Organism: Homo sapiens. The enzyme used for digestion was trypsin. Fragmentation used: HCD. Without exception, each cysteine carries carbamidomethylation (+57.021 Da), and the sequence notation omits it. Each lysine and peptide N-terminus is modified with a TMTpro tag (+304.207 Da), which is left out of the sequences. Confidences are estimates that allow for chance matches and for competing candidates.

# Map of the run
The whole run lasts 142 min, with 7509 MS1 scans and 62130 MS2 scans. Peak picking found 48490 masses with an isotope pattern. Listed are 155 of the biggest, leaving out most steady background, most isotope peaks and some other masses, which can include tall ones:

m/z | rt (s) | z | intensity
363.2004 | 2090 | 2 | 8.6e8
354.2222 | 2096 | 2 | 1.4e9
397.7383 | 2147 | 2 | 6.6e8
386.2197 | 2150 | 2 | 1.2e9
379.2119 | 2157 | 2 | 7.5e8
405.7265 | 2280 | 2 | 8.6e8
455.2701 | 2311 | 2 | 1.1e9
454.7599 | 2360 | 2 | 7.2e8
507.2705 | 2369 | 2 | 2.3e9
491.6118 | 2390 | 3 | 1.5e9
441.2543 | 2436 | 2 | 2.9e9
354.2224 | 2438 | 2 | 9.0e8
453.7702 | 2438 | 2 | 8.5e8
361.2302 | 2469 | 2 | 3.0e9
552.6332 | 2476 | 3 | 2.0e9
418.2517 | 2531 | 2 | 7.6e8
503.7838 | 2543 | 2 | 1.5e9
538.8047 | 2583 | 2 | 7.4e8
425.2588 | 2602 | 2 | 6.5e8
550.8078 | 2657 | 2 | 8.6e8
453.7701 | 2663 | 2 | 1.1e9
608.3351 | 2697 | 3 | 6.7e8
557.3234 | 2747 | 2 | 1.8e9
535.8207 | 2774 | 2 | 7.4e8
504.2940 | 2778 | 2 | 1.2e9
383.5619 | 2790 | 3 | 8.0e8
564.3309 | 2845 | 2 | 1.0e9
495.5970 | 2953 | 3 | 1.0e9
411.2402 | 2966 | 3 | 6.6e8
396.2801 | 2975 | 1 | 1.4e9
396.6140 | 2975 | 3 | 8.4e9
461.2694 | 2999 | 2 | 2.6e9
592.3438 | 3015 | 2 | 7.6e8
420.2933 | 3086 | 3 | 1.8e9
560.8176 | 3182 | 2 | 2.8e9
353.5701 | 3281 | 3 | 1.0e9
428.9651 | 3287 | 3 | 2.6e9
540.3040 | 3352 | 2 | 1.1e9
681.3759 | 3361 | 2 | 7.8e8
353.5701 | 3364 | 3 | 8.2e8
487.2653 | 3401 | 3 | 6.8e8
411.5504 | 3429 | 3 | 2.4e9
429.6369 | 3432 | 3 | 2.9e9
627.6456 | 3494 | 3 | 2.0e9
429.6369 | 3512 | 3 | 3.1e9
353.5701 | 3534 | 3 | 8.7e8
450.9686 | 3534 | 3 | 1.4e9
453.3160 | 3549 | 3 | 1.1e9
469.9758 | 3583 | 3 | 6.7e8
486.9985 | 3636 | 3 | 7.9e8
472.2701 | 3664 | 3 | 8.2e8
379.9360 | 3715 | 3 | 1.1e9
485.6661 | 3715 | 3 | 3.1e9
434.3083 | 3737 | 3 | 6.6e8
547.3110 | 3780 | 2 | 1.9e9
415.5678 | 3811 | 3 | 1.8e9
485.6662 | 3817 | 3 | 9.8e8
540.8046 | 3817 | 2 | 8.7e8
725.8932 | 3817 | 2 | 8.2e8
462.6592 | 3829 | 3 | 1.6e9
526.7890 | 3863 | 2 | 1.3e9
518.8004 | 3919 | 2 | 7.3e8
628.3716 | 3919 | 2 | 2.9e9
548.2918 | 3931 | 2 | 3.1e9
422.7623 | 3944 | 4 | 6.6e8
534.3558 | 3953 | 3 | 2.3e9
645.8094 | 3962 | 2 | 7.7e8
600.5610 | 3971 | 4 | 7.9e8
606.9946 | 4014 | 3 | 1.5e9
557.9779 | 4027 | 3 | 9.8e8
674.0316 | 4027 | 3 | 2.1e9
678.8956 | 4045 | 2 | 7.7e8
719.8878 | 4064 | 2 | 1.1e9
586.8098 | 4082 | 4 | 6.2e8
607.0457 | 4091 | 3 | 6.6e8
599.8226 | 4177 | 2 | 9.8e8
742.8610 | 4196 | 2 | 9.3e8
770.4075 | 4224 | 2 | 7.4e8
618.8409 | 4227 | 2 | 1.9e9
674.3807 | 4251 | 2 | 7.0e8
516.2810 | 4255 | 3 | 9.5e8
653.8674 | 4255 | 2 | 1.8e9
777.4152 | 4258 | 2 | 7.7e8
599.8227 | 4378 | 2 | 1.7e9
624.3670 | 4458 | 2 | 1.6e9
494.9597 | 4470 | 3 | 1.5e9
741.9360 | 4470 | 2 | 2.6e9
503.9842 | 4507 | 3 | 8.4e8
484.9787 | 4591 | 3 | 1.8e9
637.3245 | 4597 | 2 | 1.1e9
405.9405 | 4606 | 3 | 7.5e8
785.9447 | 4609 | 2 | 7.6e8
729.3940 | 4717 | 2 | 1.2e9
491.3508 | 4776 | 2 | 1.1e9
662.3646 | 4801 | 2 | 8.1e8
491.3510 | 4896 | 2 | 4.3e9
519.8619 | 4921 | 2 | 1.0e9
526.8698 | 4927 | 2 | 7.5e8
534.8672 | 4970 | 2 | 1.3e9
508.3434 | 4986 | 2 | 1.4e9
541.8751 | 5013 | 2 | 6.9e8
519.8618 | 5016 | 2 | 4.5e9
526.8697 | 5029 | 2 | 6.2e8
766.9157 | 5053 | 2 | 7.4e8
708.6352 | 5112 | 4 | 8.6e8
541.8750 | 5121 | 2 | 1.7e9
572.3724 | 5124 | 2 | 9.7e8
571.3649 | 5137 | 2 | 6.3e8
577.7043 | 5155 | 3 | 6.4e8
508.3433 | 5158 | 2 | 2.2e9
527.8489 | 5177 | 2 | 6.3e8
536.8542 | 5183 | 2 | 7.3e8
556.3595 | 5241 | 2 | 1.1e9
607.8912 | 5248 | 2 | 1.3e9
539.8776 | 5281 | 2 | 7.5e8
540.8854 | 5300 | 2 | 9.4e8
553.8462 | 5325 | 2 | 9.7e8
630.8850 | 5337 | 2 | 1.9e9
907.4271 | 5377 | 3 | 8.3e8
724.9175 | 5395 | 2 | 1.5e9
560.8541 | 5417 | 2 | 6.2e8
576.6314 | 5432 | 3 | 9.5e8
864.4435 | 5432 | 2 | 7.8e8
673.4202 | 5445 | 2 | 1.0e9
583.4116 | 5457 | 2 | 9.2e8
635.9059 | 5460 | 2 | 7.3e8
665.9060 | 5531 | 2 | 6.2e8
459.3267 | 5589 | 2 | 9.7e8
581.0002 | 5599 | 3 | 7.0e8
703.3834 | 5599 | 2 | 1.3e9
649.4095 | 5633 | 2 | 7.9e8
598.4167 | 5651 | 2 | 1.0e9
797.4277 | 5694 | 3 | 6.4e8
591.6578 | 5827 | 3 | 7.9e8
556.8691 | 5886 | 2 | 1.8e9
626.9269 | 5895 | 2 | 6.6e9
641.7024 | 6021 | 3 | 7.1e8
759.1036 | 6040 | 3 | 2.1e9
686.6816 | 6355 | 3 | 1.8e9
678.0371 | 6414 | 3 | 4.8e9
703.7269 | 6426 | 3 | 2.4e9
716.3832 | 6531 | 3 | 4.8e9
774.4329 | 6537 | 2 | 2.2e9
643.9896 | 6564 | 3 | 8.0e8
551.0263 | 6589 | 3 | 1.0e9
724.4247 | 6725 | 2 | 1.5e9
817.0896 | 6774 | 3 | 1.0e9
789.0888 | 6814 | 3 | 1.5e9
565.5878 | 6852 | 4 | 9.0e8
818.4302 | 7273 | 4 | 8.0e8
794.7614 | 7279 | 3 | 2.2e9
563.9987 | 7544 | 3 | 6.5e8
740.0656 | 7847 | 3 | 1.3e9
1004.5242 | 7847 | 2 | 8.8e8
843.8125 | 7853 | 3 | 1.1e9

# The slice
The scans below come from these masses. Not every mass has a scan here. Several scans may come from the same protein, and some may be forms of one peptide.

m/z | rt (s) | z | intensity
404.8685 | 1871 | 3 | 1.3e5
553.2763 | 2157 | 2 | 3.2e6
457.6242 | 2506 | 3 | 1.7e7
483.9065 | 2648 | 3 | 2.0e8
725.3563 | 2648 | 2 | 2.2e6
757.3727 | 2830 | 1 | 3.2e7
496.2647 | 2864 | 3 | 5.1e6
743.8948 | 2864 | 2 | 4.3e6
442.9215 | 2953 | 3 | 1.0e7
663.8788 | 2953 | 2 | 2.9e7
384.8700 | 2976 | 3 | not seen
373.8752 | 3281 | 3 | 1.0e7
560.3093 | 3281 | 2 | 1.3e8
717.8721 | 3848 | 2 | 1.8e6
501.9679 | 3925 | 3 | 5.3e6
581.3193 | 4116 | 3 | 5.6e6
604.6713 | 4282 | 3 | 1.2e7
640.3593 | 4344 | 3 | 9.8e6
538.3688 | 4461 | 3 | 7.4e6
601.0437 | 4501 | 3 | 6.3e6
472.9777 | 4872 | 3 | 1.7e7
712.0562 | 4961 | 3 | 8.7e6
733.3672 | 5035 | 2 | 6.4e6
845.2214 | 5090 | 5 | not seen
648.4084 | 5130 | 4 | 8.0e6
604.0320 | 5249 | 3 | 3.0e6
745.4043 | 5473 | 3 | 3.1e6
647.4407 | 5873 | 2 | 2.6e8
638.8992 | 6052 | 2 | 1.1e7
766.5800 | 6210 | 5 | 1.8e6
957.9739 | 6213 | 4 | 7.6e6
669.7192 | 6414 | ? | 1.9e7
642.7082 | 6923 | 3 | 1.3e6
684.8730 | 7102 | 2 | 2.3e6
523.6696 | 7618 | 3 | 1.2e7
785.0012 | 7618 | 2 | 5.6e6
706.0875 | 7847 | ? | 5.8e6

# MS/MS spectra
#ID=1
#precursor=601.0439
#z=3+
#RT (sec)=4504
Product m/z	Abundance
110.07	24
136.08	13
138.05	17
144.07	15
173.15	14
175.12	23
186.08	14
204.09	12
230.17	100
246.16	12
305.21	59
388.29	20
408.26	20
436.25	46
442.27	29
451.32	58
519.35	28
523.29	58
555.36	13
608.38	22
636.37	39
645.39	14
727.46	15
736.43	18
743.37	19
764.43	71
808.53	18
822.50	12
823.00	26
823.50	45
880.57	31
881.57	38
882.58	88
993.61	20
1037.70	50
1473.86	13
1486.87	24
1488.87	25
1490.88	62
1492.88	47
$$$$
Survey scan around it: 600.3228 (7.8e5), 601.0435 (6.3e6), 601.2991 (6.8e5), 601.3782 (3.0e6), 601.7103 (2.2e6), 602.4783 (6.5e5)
Proposed sequence: MSIQPGKK - near certain, 99%
From: E3 ubiquitin-protein ligase HECW2 (HECW2, Q9P2P5)
Interpreted peaks: 305.21 (cleaved tag), 408.26 (a1), 436.25 (b1), 451.32 (y1), 519.35 (y4²⁺), 523.29 (b2), 608.38 (a3), 636.37 (b3), 736.43 (a4), 764.43 (b4), 1037.70 (y4)

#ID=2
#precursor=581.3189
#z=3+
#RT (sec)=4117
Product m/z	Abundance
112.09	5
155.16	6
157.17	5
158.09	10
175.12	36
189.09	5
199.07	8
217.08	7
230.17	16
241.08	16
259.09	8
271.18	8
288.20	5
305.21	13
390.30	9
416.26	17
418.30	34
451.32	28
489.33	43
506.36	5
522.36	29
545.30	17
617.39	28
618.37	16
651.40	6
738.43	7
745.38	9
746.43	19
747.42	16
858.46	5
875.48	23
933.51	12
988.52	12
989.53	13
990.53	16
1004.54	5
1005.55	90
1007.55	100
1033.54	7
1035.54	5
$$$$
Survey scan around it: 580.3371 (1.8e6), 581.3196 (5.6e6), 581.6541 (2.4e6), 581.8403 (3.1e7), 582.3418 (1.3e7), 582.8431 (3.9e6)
Proposed sequence: LAQEEESEAK - near certain, 99%
From: Pescadillo homolog (PES1, O00541)
Interpreted peaks: 305.21 (cleaved tag), 390.30 (a1), 418.30 (b1), 451.32 (y1), 489.33 (b2), 522.36 (y2), 617.39 (b3), 651.40 (y3), 738.43 (y4), 746.43 (b4), 875.48 (b5)

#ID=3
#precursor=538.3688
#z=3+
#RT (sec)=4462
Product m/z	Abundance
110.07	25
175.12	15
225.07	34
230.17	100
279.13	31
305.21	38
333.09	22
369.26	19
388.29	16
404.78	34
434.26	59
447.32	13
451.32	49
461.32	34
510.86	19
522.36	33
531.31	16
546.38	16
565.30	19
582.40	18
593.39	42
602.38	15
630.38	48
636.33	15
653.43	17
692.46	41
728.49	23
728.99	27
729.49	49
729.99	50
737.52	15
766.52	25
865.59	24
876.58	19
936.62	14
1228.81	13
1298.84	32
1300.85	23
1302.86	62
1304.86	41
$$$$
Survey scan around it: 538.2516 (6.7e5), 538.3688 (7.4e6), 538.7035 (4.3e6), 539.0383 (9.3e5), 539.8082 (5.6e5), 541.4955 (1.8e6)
Proposed sequence: KAIVAAK - near certain, 99%
From: Nucleoprotein TPR (TPR, P12270)
Interpreted peaks: 305.21 (cleaved tag), 369.26 (b1²⁺), 404.78 (b2²⁺), 451.32 (y1), 461.32 (b3²⁺), 510.86 (b4²⁺), 522.36 (y2), 546.38 (b5²⁺), 593.39 (y3), 692.46 (y4), 737.52 (b1), 876.58 (y6)

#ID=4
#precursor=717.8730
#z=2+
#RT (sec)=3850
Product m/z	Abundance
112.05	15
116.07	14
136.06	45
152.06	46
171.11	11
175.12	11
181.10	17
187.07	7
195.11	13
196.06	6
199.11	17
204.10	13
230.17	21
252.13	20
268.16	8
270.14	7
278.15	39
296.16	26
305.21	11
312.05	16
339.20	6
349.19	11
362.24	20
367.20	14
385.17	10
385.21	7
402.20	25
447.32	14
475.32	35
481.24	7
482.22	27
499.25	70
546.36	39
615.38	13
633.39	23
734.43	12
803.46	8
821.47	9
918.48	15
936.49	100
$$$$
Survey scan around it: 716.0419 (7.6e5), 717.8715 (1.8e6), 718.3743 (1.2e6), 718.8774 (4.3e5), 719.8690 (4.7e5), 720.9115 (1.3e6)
Proposed sequence: GIASTSDPPTAN - near certain, 99%
From: Nucleoprotein TPR (TPR, P12270)
Interpreted peaks: 171.11 (internal-PT-CO), 181.10 (internal-PT-H2O), 187.07 (y2-NH3), 195.11 (internal-PP), 199.11 (internal-PT), 204.10 (y2), 252.13 (internal-PTA-H2O), 270.14 (internal-PTA), 278.15 (internal-PPT-H2O), 296.16 (internal-PPT), 305.21 (cleaved tag), 362.24 (b1), 367.20 (internal-PPTA), 385.17 (y4-NH3), 402.20 (y4), 447.32 (a2), 475.32 (b2), 481.24 (y5-H2O), 482.22 (y5-NH3), 499.25 (y5), 546.36 (b3), 615.38 (b4-H2O), 633.39 (b4), 734.43 (b5), 803.46 (b6-H2O), 821.47 (b6), 918.48 (b7-H2O), 936.49 (b7)

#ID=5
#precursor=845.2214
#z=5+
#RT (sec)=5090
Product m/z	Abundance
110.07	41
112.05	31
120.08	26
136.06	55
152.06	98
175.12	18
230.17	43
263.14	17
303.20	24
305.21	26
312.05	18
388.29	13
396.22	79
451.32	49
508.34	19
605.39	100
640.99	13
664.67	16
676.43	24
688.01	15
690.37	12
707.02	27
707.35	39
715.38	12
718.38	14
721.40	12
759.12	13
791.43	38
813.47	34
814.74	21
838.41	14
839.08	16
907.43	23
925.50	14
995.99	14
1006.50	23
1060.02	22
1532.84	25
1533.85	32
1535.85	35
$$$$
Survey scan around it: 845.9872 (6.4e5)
Proposed sequence: SRQDPGTDRTEDSGLAAGPPEAAGENFAPCSVAPGK selected as M+1 - very likely, 90%
From: FLYWCH family member 2 (FLYWCH2, Q96CP2)
Interpreted peaks: 120.08 (F immonium), 303.20 (y3²⁺), 305.21 (cleaved tag), 396.22 (b4²⁺), 451.32 (y1), 508.34 (y2), 605.39 (y3), 676.43 (y4), 688.01 (b17³⁺), 707.02 (b18³⁺), 707.35 (b18³⁺ M+1), 791.43 (b4), 814.74 (b21³⁺), 838.41 (b22³⁺), 995.99 (b16²⁺), 1060.02 (b18²⁺)

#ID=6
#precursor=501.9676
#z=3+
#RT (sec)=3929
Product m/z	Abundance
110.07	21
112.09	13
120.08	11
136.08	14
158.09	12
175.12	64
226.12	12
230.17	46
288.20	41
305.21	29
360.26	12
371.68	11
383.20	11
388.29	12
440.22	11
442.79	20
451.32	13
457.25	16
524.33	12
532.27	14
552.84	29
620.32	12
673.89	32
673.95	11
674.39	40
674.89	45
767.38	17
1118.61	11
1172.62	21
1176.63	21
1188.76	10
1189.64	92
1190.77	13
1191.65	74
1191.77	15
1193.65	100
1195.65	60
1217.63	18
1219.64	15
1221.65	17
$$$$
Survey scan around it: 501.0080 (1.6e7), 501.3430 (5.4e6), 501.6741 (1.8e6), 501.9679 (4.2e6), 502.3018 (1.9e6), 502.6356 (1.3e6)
Proposed sequence: KFYGPQR - near certain, 99%
From: Peroxiredoxin-like 2A (PRXL2A, Q9BRX8)
Interpreted peaks: 112.09 (R-NH3 immonium), 120.08 (F immonium), 136.08 (Y immonium), 158.09 (y1-NH3), 175.12 (y1), 305.21 (cleaved tag), 383.20 (y3-NH3), 440.22 (y4-NH3), 442.79 (b2²⁺), 457.25 (y4), 524.33 (b3²⁺), 552.84 (b4²⁺), 620.32 (y5), 767.38 (y6)

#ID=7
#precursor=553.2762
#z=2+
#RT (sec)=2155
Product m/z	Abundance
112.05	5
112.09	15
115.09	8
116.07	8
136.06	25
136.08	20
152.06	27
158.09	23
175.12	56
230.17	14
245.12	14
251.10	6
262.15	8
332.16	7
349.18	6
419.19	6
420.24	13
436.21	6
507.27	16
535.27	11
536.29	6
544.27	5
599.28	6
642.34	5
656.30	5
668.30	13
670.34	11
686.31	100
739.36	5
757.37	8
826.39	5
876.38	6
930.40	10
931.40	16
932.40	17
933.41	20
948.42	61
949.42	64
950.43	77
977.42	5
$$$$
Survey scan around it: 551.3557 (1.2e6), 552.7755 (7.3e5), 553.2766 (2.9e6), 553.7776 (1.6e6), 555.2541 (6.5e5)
Proposed sequence: DSYSSSR - near certain, 99%
From: RNA-binding motif protein, X chromosome (RBMX, P38159) (or a close relative)
Interpreted peaks: 112.09 (R-NH3 immonium), 136.08 (Y immonium), 158.09 (y1-NH3), 175.12 (y1), 245.12 (y2-NH3), 251.10 (internal-SY), 262.15 (y2), 332.16 (y3-NH3), 349.18 (y3), 419.19 (y4-NH3), 420.24 (b1), 436.21 (y4), 507.27 (b2), 544.27 (precursor-H2O²⁺), 599.28 (y5), 642.34 (a3), 668.30 (y6-H2O), 670.34 (b3), 686.31 (y6), 739.36 (b4-H2O), 757.37 (b4), 826.39 (b5-H2O)

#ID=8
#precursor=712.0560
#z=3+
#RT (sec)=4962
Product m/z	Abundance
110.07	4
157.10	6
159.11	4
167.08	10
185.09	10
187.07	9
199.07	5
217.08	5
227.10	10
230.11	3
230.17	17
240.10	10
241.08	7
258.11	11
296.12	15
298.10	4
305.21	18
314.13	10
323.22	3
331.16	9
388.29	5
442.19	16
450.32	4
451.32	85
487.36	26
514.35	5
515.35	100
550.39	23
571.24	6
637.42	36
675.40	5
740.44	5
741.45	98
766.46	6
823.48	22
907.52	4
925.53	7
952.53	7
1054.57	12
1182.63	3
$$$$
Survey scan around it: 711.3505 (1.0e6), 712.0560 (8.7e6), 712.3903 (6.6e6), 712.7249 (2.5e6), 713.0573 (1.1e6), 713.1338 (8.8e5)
Proposed sequence: PLPEPSEQEGESVK - near certain, 99%
From: FLYWCH family member 2 (FLYWCH2, Q96CP2) (or a close relative)
Interpreted peaks: 157.10 (internal-PS-CO), 167.08 (internal-PS-H2O), 185.09 (internal-PS), 187.07 (internal-EG), 199.07 (internal-SE-H2O), 217.08 (internal-SE), 227.10 (internal-PE), 230.11 (internal-EQ-CO), 240.10 (internal-EQ-H2O), 258.11 (internal-EQ), 296.12 (internal-EPS-H2O), 305.21 (cleaved tag), 314.13 (internal-EPS), 442.19 (internal-PSEQ), 451.32 (y1), 487.36 (a2), 515.35 (b2), 550.39 (y2), 571.24 (internal-PSEQE), 637.42 (y3), 741.45 (b4), 766.46 (y4), 823.48 (y5), 907.52 (b6-H2O), 925.53 (b6), 952.53 (y6), 1054.57 (b7), 1182.63 (b8)

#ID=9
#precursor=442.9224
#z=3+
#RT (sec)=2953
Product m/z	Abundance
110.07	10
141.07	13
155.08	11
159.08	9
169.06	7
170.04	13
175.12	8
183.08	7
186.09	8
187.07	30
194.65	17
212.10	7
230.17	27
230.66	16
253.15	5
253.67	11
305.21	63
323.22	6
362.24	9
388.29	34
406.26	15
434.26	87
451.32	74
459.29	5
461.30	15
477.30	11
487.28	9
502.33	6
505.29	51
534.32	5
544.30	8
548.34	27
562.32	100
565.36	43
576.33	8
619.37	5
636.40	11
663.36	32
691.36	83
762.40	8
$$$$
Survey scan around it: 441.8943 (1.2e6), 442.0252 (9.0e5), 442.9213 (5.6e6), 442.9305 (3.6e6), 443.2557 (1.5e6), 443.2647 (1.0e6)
Proposed sequence: EAGEANK - near certain, 99%
From: Nucleoprotein TPR (TPR, P12270)
Interpreted peaks: 159.08 (internal-GE-CO), 169.06 (internal-GE-H2O), 186.09 (internal-AN), 187.07 (internal-GE), 305.21 (cleaved tag), 406.26 (a1), 434.26 (b1), 451.32 (y1), 477.30 (a2), 487.28 (b2-H2O), 505.29 (b2), 534.32 (a3), 544.30 (b3-H2O), 548.34 (y2-NH3), 562.32 (b3), 565.36 (y2), 619.37 (y3-NH3), 636.40 (y3), 663.36 (a4), 691.36 (b4), 762.40 (b5)

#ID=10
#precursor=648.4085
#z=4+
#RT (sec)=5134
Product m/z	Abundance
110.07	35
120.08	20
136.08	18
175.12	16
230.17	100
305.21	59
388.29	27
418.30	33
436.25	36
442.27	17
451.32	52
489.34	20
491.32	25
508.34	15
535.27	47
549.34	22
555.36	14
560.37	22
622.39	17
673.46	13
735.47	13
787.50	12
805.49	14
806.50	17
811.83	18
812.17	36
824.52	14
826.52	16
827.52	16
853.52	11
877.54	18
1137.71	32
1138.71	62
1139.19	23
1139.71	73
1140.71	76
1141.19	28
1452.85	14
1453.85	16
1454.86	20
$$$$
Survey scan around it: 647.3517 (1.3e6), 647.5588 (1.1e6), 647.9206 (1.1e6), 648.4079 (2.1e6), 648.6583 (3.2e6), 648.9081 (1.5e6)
Proposed sequence: MIKPQTLASEKK - very likely, 90%
From: Peroxiredoxin-like 2A (PRXL2A, Q9BRX8)
Interpreted peaks: 305.21 (cleaved tag), 436.25 (b1), 451.32 (y1), 491.32 (b3²⁺), 549.34 (b2), 805.49 (y9²⁺)

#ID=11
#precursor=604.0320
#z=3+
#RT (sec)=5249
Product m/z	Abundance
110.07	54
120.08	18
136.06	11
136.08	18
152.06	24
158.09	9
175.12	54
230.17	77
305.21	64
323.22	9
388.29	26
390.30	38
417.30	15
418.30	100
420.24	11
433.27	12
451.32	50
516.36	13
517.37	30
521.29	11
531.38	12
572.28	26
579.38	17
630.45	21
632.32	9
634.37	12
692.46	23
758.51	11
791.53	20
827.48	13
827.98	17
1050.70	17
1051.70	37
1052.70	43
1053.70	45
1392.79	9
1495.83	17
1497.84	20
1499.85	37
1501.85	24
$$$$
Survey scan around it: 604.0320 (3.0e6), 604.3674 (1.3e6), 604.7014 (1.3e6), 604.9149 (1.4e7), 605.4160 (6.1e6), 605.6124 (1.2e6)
Proposed sequence: IIQFKPGQDR - very likely, 90%
From: Glucosamine-6-phosphate deaminase 2 (GNPDA2, Q8TDQ7)
Interpreted peaks: 120.08 (F immonium), 158.09 (y1-NH3), 175.12 (y1), 305.21 (cleaved tag), 390.30 (a1), 418.30 (b1), 531.38 (b2), 572.28 (y5), 1392.79 (y9)

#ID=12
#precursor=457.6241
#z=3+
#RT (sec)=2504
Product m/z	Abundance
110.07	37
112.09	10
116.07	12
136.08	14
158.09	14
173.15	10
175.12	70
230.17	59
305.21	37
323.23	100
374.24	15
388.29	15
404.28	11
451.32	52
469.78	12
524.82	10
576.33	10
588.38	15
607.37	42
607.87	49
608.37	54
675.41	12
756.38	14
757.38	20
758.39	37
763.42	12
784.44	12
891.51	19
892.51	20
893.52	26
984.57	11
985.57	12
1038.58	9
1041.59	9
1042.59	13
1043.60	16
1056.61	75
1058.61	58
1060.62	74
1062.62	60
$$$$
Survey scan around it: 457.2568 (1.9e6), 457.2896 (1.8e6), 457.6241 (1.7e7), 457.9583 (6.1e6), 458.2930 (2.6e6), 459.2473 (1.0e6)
Proposed sequence: no peptide assigned

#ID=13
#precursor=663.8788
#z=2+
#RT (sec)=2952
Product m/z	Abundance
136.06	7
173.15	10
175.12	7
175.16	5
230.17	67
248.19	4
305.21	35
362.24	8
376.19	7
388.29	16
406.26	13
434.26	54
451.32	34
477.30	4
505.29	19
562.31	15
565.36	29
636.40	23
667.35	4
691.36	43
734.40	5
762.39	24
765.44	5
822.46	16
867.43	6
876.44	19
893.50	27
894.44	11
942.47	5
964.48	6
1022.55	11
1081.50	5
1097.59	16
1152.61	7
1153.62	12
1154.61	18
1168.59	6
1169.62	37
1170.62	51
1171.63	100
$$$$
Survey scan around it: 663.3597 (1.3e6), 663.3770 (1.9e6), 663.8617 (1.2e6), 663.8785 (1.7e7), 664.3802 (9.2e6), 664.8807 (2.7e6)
Same neutral mass as scan 9, at another charge and at about the same time. Shared peaks include that scan's b1, b2, b3, b4, b5, y1, y2 and y3.
Proposed sequence: EAGEANK - near certain, 99%
From: Nucleoprotein TPR (TPR, P12270)
Interpreted peaks: 305.21 (cleaved tag), 406.26 (a1), 434.26 (b1), 451.32 (y1), 477.30 (a2), 505.29 (b2), 562.31 (b3), 565.36 (y2), 636.40 (y3), 691.36 (b4), 734.40 (a5), 762.39 (b5), 765.44 (y4), 822.46 (y5), 876.44 (b6), 893.50 (y6)

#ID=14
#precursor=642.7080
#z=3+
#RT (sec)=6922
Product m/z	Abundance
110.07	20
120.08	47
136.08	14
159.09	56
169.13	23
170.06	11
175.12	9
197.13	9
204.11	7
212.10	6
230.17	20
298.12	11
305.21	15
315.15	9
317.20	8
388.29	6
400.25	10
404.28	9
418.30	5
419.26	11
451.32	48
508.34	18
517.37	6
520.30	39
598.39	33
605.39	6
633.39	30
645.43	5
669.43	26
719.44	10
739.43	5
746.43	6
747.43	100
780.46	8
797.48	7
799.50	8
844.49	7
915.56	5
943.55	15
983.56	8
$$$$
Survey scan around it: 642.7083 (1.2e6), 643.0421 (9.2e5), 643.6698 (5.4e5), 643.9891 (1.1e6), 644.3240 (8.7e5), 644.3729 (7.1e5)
Proposed sequence: NTLNPVWQAFK - near certain, 99%
From: Copine-8 (CPNE8, Q86YQ8)
Interpreted peaks: 120.08 (F immonium), 159.09 (W immonium), 169.13 (internal-PV-CO), 197.13 (internal-PV), 212.10 (internal-NP), 305.21 (cleaved tag), 315.15 (internal-WQ), 419.26 (b1), 451.32 (y1), 520.30 (b2), 598.39 (y2), 605.39 (a3), 633.39 (b3), 669.43 (y3), 719.44 (a4), 747.43 (b4), 780.46 (y4-NH3), 797.48 (y4), 844.49 (b5), 915.56 (a6), 943.55 (b6), 983.56 (y5)

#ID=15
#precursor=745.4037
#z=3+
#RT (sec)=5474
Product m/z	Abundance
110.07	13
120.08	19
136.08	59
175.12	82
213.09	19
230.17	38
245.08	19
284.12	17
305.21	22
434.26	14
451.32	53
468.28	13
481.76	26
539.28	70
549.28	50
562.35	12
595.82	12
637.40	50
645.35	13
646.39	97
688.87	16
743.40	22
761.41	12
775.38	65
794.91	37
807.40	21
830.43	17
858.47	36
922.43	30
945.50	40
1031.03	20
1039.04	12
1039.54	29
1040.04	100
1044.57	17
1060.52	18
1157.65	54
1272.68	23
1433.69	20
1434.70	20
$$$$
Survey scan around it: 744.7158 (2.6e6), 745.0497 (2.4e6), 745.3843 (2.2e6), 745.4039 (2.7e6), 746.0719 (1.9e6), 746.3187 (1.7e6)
Proposed sequence: GSLREDDLVSPDALSTVR - near certain, 99%
From: Paladin (PALD1, Q9ULE6)
Interpreted peaks: 175.12 (y1), 213.09 (internal-PD), 245.08 (internal-ED), 284.12 (internal-PDA), 305.21 (cleaved tag), 481.76 (b6²⁺), 539.28 (b7²⁺), 562.35 (b3), 595.82 (b8²⁺), 645.35 (b9²⁺), 646.39 (y6), 688.87 (b10²⁺), 743.40 (y7-H2O), 761.41 (y7), 794.91 (b12²⁺), 830.43 (b13²⁺), 858.47 (y8), 945.50 (y9), 1044.57 (y10), 1060.52 (b7-NH3), 1157.65 (y11), 1272.68 (y12)

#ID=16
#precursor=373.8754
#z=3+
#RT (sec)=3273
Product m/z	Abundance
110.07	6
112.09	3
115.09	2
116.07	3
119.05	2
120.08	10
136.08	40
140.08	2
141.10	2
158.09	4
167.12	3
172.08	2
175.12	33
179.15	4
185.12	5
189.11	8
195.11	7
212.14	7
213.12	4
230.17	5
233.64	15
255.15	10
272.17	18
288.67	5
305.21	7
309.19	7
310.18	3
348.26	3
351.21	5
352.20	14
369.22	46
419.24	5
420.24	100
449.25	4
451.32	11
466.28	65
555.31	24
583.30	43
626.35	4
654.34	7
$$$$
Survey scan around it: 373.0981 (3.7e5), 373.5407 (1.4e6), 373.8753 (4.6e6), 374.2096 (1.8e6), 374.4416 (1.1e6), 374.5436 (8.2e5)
Proposed sequence: DYAPPPR - near certain, 99%
From: RNA-binding motif protein, X chromosome (RBMX, P38159) (or a close relative)
Interpreted peaks: 112.09 (R-NH3 immonium), 136.08 (Y immonium), 158.09 (y1-NH3), 167.12 (internal-PP-CO), 175.12 (y1), 185.12 (y3²⁺), 195.11 (internal-PP), 233.64 (y4²⁺), 255.15 (y2-NH3), 272.17 (y2), 305.21 (cleaved tag), 351.21 (y3-H2O), 352.20 (y3-NH3), 369.22 (y3), 420.24 (b1), 449.25 (y4-NH3), 466.28 (y4), 555.31 (a2), 583.30 (b2), 626.35 (a3), 654.34 (b3)

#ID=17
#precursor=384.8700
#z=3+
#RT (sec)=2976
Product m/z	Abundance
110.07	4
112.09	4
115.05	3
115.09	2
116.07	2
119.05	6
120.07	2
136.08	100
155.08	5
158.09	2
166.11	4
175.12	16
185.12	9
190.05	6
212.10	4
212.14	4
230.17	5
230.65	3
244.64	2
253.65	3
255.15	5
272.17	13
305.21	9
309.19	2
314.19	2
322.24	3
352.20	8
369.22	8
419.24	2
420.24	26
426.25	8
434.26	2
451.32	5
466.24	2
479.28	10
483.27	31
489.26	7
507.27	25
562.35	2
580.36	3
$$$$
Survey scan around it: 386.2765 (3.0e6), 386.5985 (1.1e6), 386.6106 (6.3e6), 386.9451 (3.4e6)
Proposed sequence: DSYGGPPR - near certain, 99%
From: RNA-binding motif protein, X chromosome (RBMX, P38159) (or a close relative)
Interpreted peaks: 112.09 (R-NH3 immonium), 115.05 (internal-GG), 136.08 (Y immonium), 155.08 (internal-GP), 158.09 (y1-NH3), 175.12 (y1), 185.12 (y3²⁺), 212.10 (internal-GGP), 255.15 (y2-NH3), 272.17 (y2), 305.21 (cleaved tag), 352.20 (y3-NH3), 369.22 (y3), 420.24 (b1), 426.25 (y4), 466.24 (y5-NH3), 479.28 (a2), 483.27 (y5), 489.26 (b2-H2O), 507.27 (b2)

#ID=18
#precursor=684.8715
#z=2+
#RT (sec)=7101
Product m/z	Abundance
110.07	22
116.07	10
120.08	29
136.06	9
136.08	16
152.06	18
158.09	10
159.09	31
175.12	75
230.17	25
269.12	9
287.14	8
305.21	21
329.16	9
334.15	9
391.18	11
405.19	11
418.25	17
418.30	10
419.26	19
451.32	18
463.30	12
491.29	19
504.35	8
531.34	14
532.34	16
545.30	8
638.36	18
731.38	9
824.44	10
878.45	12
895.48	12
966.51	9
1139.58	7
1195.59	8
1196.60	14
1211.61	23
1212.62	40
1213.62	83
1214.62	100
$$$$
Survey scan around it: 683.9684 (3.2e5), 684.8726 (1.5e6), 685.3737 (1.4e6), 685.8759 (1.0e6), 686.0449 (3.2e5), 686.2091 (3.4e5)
Proposed sequence: WFWAAVER - near certain, 99%
From: E3 ubiquitin-protein ligase HECW2 (HECW2, Q9P2P5) (or a close relative)
Interpreted peaks: 120.08 (F immonium), 158.09 (y1-NH3), 159.09 (W immonium), 175.12 (y1), 287.14 (y2-NH3), 305.21 (cleaved tag), 329.16 (internal-WAA), 405.19 (internal-FWA), 463.30 (a1), 491.29 (b1), 545.30 (y5), 638.36 (b2), 731.38 (y6), 824.44 (b3), 878.45 (y7), 895.48 (b4), 966.51 (b5)

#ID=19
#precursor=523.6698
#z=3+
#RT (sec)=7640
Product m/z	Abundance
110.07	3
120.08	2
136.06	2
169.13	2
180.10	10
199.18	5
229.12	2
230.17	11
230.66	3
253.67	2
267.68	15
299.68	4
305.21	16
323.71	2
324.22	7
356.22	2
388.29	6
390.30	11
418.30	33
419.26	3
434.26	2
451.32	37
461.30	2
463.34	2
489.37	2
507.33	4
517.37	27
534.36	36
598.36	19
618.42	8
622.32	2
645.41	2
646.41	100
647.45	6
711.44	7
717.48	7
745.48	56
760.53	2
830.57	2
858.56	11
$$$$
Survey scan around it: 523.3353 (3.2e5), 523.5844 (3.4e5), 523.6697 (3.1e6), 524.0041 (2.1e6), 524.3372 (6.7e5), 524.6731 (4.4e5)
Proposed sequence: IVEVLLM(+15.99)K - near certain, 99%
From: RNA-binding motif protein, X chromosome (RBMX, P38159) (or a close relative)
Interpreted peaks: 229.12 (internal-VE), 267.68 (y2-CH4SO²⁺), 299.68 (y2²⁺), 305.21 (cleaved tag), 324.22 (y3-CH4SO²⁺), 356.22 (y3²⁺), 390.30 (a1), 418.30 (b1), 451.32 (y1), 489.37 (a2), 517.37 (b2), 534.36 (y2-CH4SO), 598.36 (y2), 618.42 (a3), 646.41 (b3), 711.44 (y3), 717.48 (a4), 745.48 (b4), 760.53 (y4-CH4SO), 830.57 (a5), 858.56 (b5)

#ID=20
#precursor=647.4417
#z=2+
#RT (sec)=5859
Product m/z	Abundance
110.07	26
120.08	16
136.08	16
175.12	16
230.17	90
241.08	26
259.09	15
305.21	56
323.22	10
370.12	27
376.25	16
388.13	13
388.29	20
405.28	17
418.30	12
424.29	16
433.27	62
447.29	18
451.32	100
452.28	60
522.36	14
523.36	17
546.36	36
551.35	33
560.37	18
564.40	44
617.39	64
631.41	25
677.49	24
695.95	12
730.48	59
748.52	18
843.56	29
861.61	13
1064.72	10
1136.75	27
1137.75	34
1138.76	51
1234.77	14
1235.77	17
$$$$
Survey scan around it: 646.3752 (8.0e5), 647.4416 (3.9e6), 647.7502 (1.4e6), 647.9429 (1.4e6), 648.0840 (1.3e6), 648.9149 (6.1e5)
Proposed sequence: AALAVLK - very likely, 90%
From: Peroxisomal membrane protein 4 (PXMP4, Q9Y6I8) (or a close relative)
Interpreted peaks: 305.21 (cleaved tag), 376.25 (b1), 447.29 (b2), 451.32 (y1), 560.37 (b3), 564.40 (y2), 631.41 (b4), 730.48 (b5), 843.56 (b6)

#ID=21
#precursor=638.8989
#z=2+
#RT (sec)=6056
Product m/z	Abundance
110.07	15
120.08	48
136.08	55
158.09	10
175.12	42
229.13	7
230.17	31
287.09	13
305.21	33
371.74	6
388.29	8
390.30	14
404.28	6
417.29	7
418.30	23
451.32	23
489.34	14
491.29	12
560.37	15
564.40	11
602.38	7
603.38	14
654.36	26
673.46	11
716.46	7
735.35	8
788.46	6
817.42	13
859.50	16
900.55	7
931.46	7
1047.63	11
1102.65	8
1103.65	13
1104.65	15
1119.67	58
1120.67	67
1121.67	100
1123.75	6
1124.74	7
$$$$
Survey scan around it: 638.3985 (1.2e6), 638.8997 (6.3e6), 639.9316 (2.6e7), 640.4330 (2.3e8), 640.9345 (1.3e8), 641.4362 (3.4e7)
Proposed sequence: LAALSASLAR - near certain, 99%
From: Pescadillo homolog (PES1, O00541)
Interpreted peaks: 158.09 (y1-NH3), 175.12 (y1), 229.13 (y2-NH3), 305.21 (cleaved tag), 390.30 (a1), 418.30 (b1), 489.34 (b2), 560.37 (b3), 673.46 (b4), 788.46 (y8), 859.50 (y9), 900.55 (b7-H2O)

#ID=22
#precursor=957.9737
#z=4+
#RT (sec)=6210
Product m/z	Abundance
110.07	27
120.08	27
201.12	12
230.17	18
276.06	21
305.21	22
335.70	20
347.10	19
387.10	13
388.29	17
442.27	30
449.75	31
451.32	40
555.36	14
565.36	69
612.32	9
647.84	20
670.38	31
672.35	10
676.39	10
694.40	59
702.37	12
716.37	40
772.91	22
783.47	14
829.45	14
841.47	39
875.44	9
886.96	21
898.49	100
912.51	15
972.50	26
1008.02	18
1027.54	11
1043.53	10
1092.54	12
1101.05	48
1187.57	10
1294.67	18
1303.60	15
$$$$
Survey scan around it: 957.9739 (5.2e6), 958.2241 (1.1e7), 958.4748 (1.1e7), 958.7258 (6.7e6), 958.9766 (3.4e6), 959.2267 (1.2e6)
Proposed sequence: HIDIDPNNAHILDGNAADLQAECDAFENK - near certain, 99%
From: Glucosamine-6-phosphate deaminase 2 (GNPDA2, Q8TDQ7)
Interpreted peaks: 110.07 (H immonium), 120.08 (F immonium), 276.06 (internal-CD), 305.21 (cleaved tag), 335.70 (b3²⁺), 347.10 (internal-CDA), 442.27 (b1), 449.75 (b5²⁺), 451.32 (y1), 555.36 (b2), 565.36 (y2), 612.32 (b8²⁺), 647.84 (b9²⁺), 670.38 (b3), 672.35 (b16³⁺), 676.39 (y3-H2O), 694.40 (y3), 716.37 (b10²⁺), 772.91 (b11²⁺), 783.47 (b4), 829.45 (b12²⁺), 841.47 (y4), 886.96 (b13²⁺), 898.49 (b5), 912.51 (y5), 972.50 (b15²⁺), 1008.02 (b16²⁺), 1027.54 (y6), 1043.53 (b17²⁺), 1092.54 (b18-NH3²⁺), 1101.05 (b18²⁺), 1187.57 (y7), 1294.67 (b9)

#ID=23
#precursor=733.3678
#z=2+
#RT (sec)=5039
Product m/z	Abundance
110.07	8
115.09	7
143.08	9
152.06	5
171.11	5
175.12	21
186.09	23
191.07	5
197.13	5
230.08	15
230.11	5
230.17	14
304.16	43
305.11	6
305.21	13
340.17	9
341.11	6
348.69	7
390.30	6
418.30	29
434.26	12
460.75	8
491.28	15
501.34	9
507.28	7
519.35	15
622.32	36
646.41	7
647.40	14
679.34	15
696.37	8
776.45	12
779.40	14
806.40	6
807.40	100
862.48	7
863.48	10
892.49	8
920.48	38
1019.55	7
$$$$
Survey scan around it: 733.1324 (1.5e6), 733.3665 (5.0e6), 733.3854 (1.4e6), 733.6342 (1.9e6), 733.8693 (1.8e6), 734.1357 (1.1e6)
Proposed sequence: EGMGQLVAANDG - near certain, 99%
From: Pygopus homolog 2 (PYGO2, Q9BRQ0)
Interpreted peaks: 191.07 (y2), 305.11 (y3), 305.21 (cleaved tag), 434.26 (b1), 491.28 (b2), 622.32 (b3), 679.34 (b4), 779.40 (a5), 807.40 (b5), 892.49 (a6), 920.48 (b6), 1019.55 (b7)

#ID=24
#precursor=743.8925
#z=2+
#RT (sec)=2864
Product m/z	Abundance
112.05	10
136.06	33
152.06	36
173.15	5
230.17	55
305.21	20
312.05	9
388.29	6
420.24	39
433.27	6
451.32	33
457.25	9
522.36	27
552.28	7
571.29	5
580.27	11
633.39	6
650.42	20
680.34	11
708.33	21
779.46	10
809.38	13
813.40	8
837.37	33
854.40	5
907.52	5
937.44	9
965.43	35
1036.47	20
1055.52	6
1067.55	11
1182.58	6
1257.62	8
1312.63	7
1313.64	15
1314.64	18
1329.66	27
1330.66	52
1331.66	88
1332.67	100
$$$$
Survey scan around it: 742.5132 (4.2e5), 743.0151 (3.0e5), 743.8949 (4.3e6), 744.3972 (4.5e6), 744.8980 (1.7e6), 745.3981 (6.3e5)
Proposed sequence: DCQEQAK - near certain, 99%
From: Nucleoprotein TPR (TPR, P12270)
Interpreted peaks: 305.21 (cleaved tag), 420.24 (b1), 451.32 (y1), 522.36 (y2), 552.28 (a2), 580.27 (b2), 633.39 (y3-NH3), 650.42 (y3), 680.34 (a3), 708.33 (b3), 779.46 (y4), 809.38 (a4), 837.37 (b4), 907.52 (y5), 937.44 (a5), 965.43 (b5), 1036.47 (b6), 1067.55 (y6)

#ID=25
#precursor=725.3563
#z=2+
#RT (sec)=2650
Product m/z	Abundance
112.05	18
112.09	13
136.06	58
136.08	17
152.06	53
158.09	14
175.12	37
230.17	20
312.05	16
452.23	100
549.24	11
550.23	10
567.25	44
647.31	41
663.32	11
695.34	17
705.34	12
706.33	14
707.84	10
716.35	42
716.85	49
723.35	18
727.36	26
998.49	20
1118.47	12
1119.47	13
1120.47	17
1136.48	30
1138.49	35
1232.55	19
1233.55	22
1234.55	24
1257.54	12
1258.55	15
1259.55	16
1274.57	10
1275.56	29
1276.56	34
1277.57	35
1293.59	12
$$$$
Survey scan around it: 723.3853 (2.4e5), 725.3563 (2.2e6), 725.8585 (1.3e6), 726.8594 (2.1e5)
Proposed sequence: GYSDRDGYGR - very likely, 90%
From: RNA-binding motif protein, X chromosome (RBMX, P38159)
Interpreted peaks: 112.09 (R-NH3 immonium), 136.08 (Y immonium), 158.09 (y1-NH3), 175.12 (y1), 452.23 (y4), 549.24 (y5-H2O), 550.23 (y5-NH3), 567.25 (y5), 705.34 (y6-H2O), 706.33 (y6-NH3), 716.35 (precursor-H2O²⁺), 716.85 (precursor-NH3²⁺), 723.35 (y6), 727.36 (b4), 998.49 (b6)

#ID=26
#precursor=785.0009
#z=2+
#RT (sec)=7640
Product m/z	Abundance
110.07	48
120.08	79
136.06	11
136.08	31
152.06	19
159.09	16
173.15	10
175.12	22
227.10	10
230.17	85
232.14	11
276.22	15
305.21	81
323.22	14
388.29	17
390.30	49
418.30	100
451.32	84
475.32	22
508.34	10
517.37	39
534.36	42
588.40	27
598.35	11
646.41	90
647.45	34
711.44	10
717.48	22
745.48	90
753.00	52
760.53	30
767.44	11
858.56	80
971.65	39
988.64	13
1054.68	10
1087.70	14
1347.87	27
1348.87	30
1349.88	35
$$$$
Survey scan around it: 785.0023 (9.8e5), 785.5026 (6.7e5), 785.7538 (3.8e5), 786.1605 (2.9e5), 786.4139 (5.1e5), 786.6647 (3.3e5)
The same neutral mass as scan 19, in a different charge state and at about the same time. Shared peaks include that scan's b1, b2, b3, b4, b5, y1, y2 and y3.
Proposed sequence: IVEVLLM(+15.99)K - near certain, 99%
From: RNA-binding motif protein, X chromosome (RBMX, P38159) (or a close relative)
Interpreted peaks: 305.21 (cleaved tag), 390.30 (a1), 418.30 (b1), 451.32 (y1), 517.37 (b2), 534.36 (y2-CH4SO), 598.35 (y2), 646.41 (b3), 647.45 (y3-CH4SO), 711.44 (y3), 717.48 (a4), 745.48 (b4), 753.00 (precursor-CH4SO²⁺), 760.53 (y4-CH4SO), 858.56 (b5), 971.65 (b6), 988.64 (y6-CH4SO), 1054.68 (b7-CH4SO), 1087.70 (y7-CH4SO)

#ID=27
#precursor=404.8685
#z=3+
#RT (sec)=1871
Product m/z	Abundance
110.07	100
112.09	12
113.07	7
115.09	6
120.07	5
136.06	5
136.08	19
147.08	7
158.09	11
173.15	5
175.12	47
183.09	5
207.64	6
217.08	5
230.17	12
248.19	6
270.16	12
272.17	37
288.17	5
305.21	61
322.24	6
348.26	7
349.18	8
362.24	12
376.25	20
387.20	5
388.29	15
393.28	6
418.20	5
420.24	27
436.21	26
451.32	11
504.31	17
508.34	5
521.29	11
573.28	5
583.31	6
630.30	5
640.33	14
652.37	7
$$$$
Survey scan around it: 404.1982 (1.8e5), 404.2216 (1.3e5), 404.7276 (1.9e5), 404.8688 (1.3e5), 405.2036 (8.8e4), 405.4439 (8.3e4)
Proposed sequence: DYGHSSSR - near certain, 99%
From: RNA-binding motif protein, X chromosome (RBMX, P38159) (or a close relative)
Interpreted peaks: 110.07 (H immonium), 112.09 (R-NH3 immonium), 136.08 (Y immonium), 158.09 (y1-NH3), 175.12 (y1), 305.21 (cleaved tag), 349.18 (y3), 418.20 (y4-H2O), 420.24 (b1), 436.21 (y4), 573.28 (y5), 583.31 (b2), 630.30 (y6), 640.33 (b3)

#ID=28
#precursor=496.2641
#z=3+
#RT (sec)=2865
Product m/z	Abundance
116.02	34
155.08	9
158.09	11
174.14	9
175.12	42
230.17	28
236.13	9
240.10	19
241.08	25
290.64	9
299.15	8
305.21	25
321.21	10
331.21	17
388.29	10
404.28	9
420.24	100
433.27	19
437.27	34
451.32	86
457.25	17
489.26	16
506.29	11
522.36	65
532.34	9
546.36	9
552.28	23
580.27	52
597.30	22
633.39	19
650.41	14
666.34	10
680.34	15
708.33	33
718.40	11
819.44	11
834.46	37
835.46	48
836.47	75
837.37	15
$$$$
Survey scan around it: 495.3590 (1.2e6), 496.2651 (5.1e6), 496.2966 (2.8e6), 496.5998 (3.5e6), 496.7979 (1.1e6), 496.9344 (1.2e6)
The same neutral mass as scan 24, at another charge and at about the same time. The peaks in common include scan 24's b1, b2, b3, b4, y1, y2 and y3.
Proposed sequence: DCQEQAK - near certain, 99%
From: Nucleoprotein TPR (TPR, P12270)
Interpreted peaks: 305.21 (cleaved tag), 420.24 (b1), 451.32 (y1), 522.36 (y2), 552.28 (a2), 580.27 (b2), 633.39 (y3-NH3), 650.41 (y3), 680.34 (a3), 708.33 (b3), 837.37 (b4)

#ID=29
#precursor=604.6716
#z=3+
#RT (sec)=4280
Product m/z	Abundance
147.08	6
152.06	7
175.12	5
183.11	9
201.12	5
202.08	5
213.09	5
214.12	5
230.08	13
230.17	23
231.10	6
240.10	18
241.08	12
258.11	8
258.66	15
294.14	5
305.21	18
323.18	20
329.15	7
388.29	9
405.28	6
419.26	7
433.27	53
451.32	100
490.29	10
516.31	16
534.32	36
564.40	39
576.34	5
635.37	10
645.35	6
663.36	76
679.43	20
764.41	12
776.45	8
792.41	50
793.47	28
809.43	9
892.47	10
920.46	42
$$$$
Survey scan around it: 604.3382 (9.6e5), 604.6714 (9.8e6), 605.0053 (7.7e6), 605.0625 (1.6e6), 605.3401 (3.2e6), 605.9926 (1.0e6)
Proposed sequence: QTEEQVNDLK - near certain, 99%
From: Nucleoprotein TPR (TPR, P12270)
Interpreted peaks: 202.08 (internal-ND-CO), 213.09 (internal-TE-H2O), 214.12 (internal-VN), 230.08 (internal-ND), 231.10 (internal-TE), 240.10 (internal-EQ-H2O), 258.11 (internal-EQ), 305.21 (cleaved tag), 329.15 (internal-VND), 405.28 (a1), 433.27 (b1), 451.32 (y1), 516.31 (b2-H2O), 534.32 (b2), 564.40 (y2), 635.37 (a3), 645.35 (b3-H2O), 663.36 (b3), 679.43 (y3), 764.41 (a4), 776.45 (y4-NH3), 792.41 (b4), 793.47 (y4), 892.47 (a5), 920.46 (b5)

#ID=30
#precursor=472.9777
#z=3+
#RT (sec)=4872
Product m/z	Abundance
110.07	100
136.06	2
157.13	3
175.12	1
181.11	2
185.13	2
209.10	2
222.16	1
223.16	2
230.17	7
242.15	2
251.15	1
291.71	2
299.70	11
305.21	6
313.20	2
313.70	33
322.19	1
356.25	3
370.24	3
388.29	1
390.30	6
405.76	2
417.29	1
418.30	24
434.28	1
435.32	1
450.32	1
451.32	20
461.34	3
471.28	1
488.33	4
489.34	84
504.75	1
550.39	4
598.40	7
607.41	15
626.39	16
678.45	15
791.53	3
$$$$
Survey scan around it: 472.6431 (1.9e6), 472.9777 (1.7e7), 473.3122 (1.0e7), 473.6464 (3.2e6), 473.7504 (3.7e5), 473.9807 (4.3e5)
Proposed sequence: IAHLAGVK - near certain, 99%
From: Nucleoprotein TPR (TPR, P12270)
Interpreted peaks: 110.07 (H immonium), 157.13 (internal-LA-CO), 181.11 (internal-AH-CO), 185.13 (internal-LA), 209.10 (internal-AH), 223.16 (internal-HL-CO), 242.15 (internal-LAG), 251.15 (internal-HL), 305.21 (cleaved tag), 313.70 (b3²⁺), 322.19 (internal-AHL), 370.24 (b4²⁺), 390.30 (a1), 405.76 (b5²⁺), 418.30 (b1), 434.28 (b6²⁺), 451.32 (y1), 461.34 (a2), 489.34 (b2), 550.39 (y2), 598.40 (a3), 607.41 (y3), 626.39 (b3), 678.45 (y4), 791.53 (y5)

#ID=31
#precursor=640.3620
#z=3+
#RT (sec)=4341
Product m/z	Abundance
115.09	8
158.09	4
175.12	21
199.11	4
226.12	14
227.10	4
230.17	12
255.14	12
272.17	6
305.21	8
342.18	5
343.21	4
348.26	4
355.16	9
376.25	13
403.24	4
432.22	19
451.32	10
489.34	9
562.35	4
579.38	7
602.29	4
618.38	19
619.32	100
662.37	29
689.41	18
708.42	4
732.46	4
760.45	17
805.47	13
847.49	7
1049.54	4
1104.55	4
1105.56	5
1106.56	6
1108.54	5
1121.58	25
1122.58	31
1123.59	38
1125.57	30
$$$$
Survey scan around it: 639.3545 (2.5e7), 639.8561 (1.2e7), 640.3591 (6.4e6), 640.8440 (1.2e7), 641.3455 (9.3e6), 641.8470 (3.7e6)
Proposed sequence: AIEAAPQEPEQK - near certain, 99%
From: FLYWCH family member 2 (FLYWCH2, Q96CP2)
Interpreted peaks: 305.21 (cleaved tag), 348.26 (a1), 355.16 (internal-PQE), 376.25 (b1), 403.24 (y4²⁺), 451.32 (y1), 489.34 (b2), 562.35 (y2-NH3), 579.38 (y2), 618.38 (b3), 689.41 (b4), 708.42 (y3), 732.46 (a5), 760.45 (b5), 805.47 (y4)

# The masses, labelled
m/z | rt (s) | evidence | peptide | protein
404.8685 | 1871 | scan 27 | DYGHSSSR | RBMX (or a close relative)
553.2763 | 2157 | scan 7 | DSYSSSR | RBMX (or a close relative)
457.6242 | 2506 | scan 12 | unknown | -
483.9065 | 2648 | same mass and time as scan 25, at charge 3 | GYSDRDGYGR | RBMX
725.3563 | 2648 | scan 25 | GYSDRDGYGR | RBMX
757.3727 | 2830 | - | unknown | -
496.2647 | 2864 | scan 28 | DCQEQAK | TPR
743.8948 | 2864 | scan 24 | DCQEQAK | TPR
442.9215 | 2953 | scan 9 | EAGEANK | TPR
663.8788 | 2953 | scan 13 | EAGEANK | TPR
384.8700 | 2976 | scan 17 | DSYGGPPR | RBMX (or a close relative)
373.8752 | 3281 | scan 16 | DYAPPPR | RBMX (or a close relative)
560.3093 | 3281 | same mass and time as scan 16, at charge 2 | DYAPPPR | RBMX (or a close relative)
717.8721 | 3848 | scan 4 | GIASTSDPPTAN | TPR
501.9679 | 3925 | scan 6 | KFYGPQR | PRXL2A
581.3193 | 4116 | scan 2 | LAQEEESEAK | PES1
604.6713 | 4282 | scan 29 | QTEEQVNDLK | TPR
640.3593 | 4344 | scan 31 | AIEAAPQEPEQK | FLYWCH2
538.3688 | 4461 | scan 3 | KAIVAAK | TPR
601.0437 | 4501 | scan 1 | MSIQPGKK | HECW2
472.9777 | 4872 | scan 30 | IAHLAGVK | TPR
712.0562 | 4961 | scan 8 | PLPEPSEQEGESVK | FLYWCH2 (or a close relative)
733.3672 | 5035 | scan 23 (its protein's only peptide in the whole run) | EGMGQLVAANDG | PYGO2 (rests on one peptide)
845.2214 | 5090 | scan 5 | SRQDPGTDRTEDSGLAAGPPEAAGENFAPCSVAPGK selected as M+1 | FLYWCH2
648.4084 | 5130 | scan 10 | MIKPQTLASEKK | PRXL2A
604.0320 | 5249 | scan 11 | IIQFKPGQDR | GNPDA2
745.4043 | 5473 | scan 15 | GSLREDDLVSPDALSTVR | PALD1
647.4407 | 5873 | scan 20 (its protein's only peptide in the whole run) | AALAVLK | PXMP4 (or a close relative) (rests on one peptide)
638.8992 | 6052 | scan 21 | LAALSASLAR | PES1
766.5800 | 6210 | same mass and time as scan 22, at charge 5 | HIDIDPNNAHILDGNAADLQAECDAFENK | GNPDA2
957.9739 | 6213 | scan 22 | HIDIDPNNAHILDGNAADLQAECDAFENK | GNPDA2
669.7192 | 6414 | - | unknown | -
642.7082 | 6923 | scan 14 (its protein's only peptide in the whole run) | NTLNPVWQAFK | CPNE8 (rests on one peptide)
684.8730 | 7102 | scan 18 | WFWAAVER | HECW2 (or a close relative)
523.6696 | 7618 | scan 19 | IVEVLLM(+15.99)K | RBMX (or a close relative)
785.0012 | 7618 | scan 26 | IVEVLLM(+15.99)K | RBMX (or a close relative)
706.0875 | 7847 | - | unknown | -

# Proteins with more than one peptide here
- Scans 1 and 18: 2 peptides of E3 ubiquitin-protein ligase HECW2 (HECW2, Q9P2P5). These scans cover residues 211-218 and 1480-1487 of its 1572 residues. 1 of the peptides could also come from a close relative.
- Scans 2 and 21: 2 peptides of Pescadillo homolog (PES1, O00541). These scans cover residues 276-285 and 524-533 of its 588 residues.
- Scans 3, 4, 9, 13, 24, 28, 29 and 30: 6 peptides of Nucleoprotein TPR (TPR, P12270). These scans cover residues 316-322, 943-952, 1067-1073, 1555-1561, 1564-1571 and 1657-1668 of its 2363 residues.
- Scans 5, 8 and 31: 3 peptides of FLYWCH family member 2 (FLYWCH2, Q96CP2). These scans cover residues 2-15, 90-101 and 103-138 of its 140 residues. 1 of the peptides could also come from a close relative.
- Scans 6 and 10: 2 peptides of Peroxiredoxin-like 2A (PRXL2A, Q9BRX8). These scans cover residues 139-145 and 218-229 of its 229 residues.
- Scans 7, 16, 17, 19, 25, 26 and 27: 6 peptides of RNA-binding motif protein, X chromosome (RBMX, P38159). These scans cover residues 34-41, 188-195, 233-239, 245-252, 259-268 and 325-331 of its 391 residues. 5 of the peptides could also come from a close relative.
- Scans 11 and 22: 2 peptides of Glucosamine-6-phosphate deaminase 2 (GNPDA2, Q8TDQ7). These scans cover residues 24-33 and 96-124 of its 276 residues.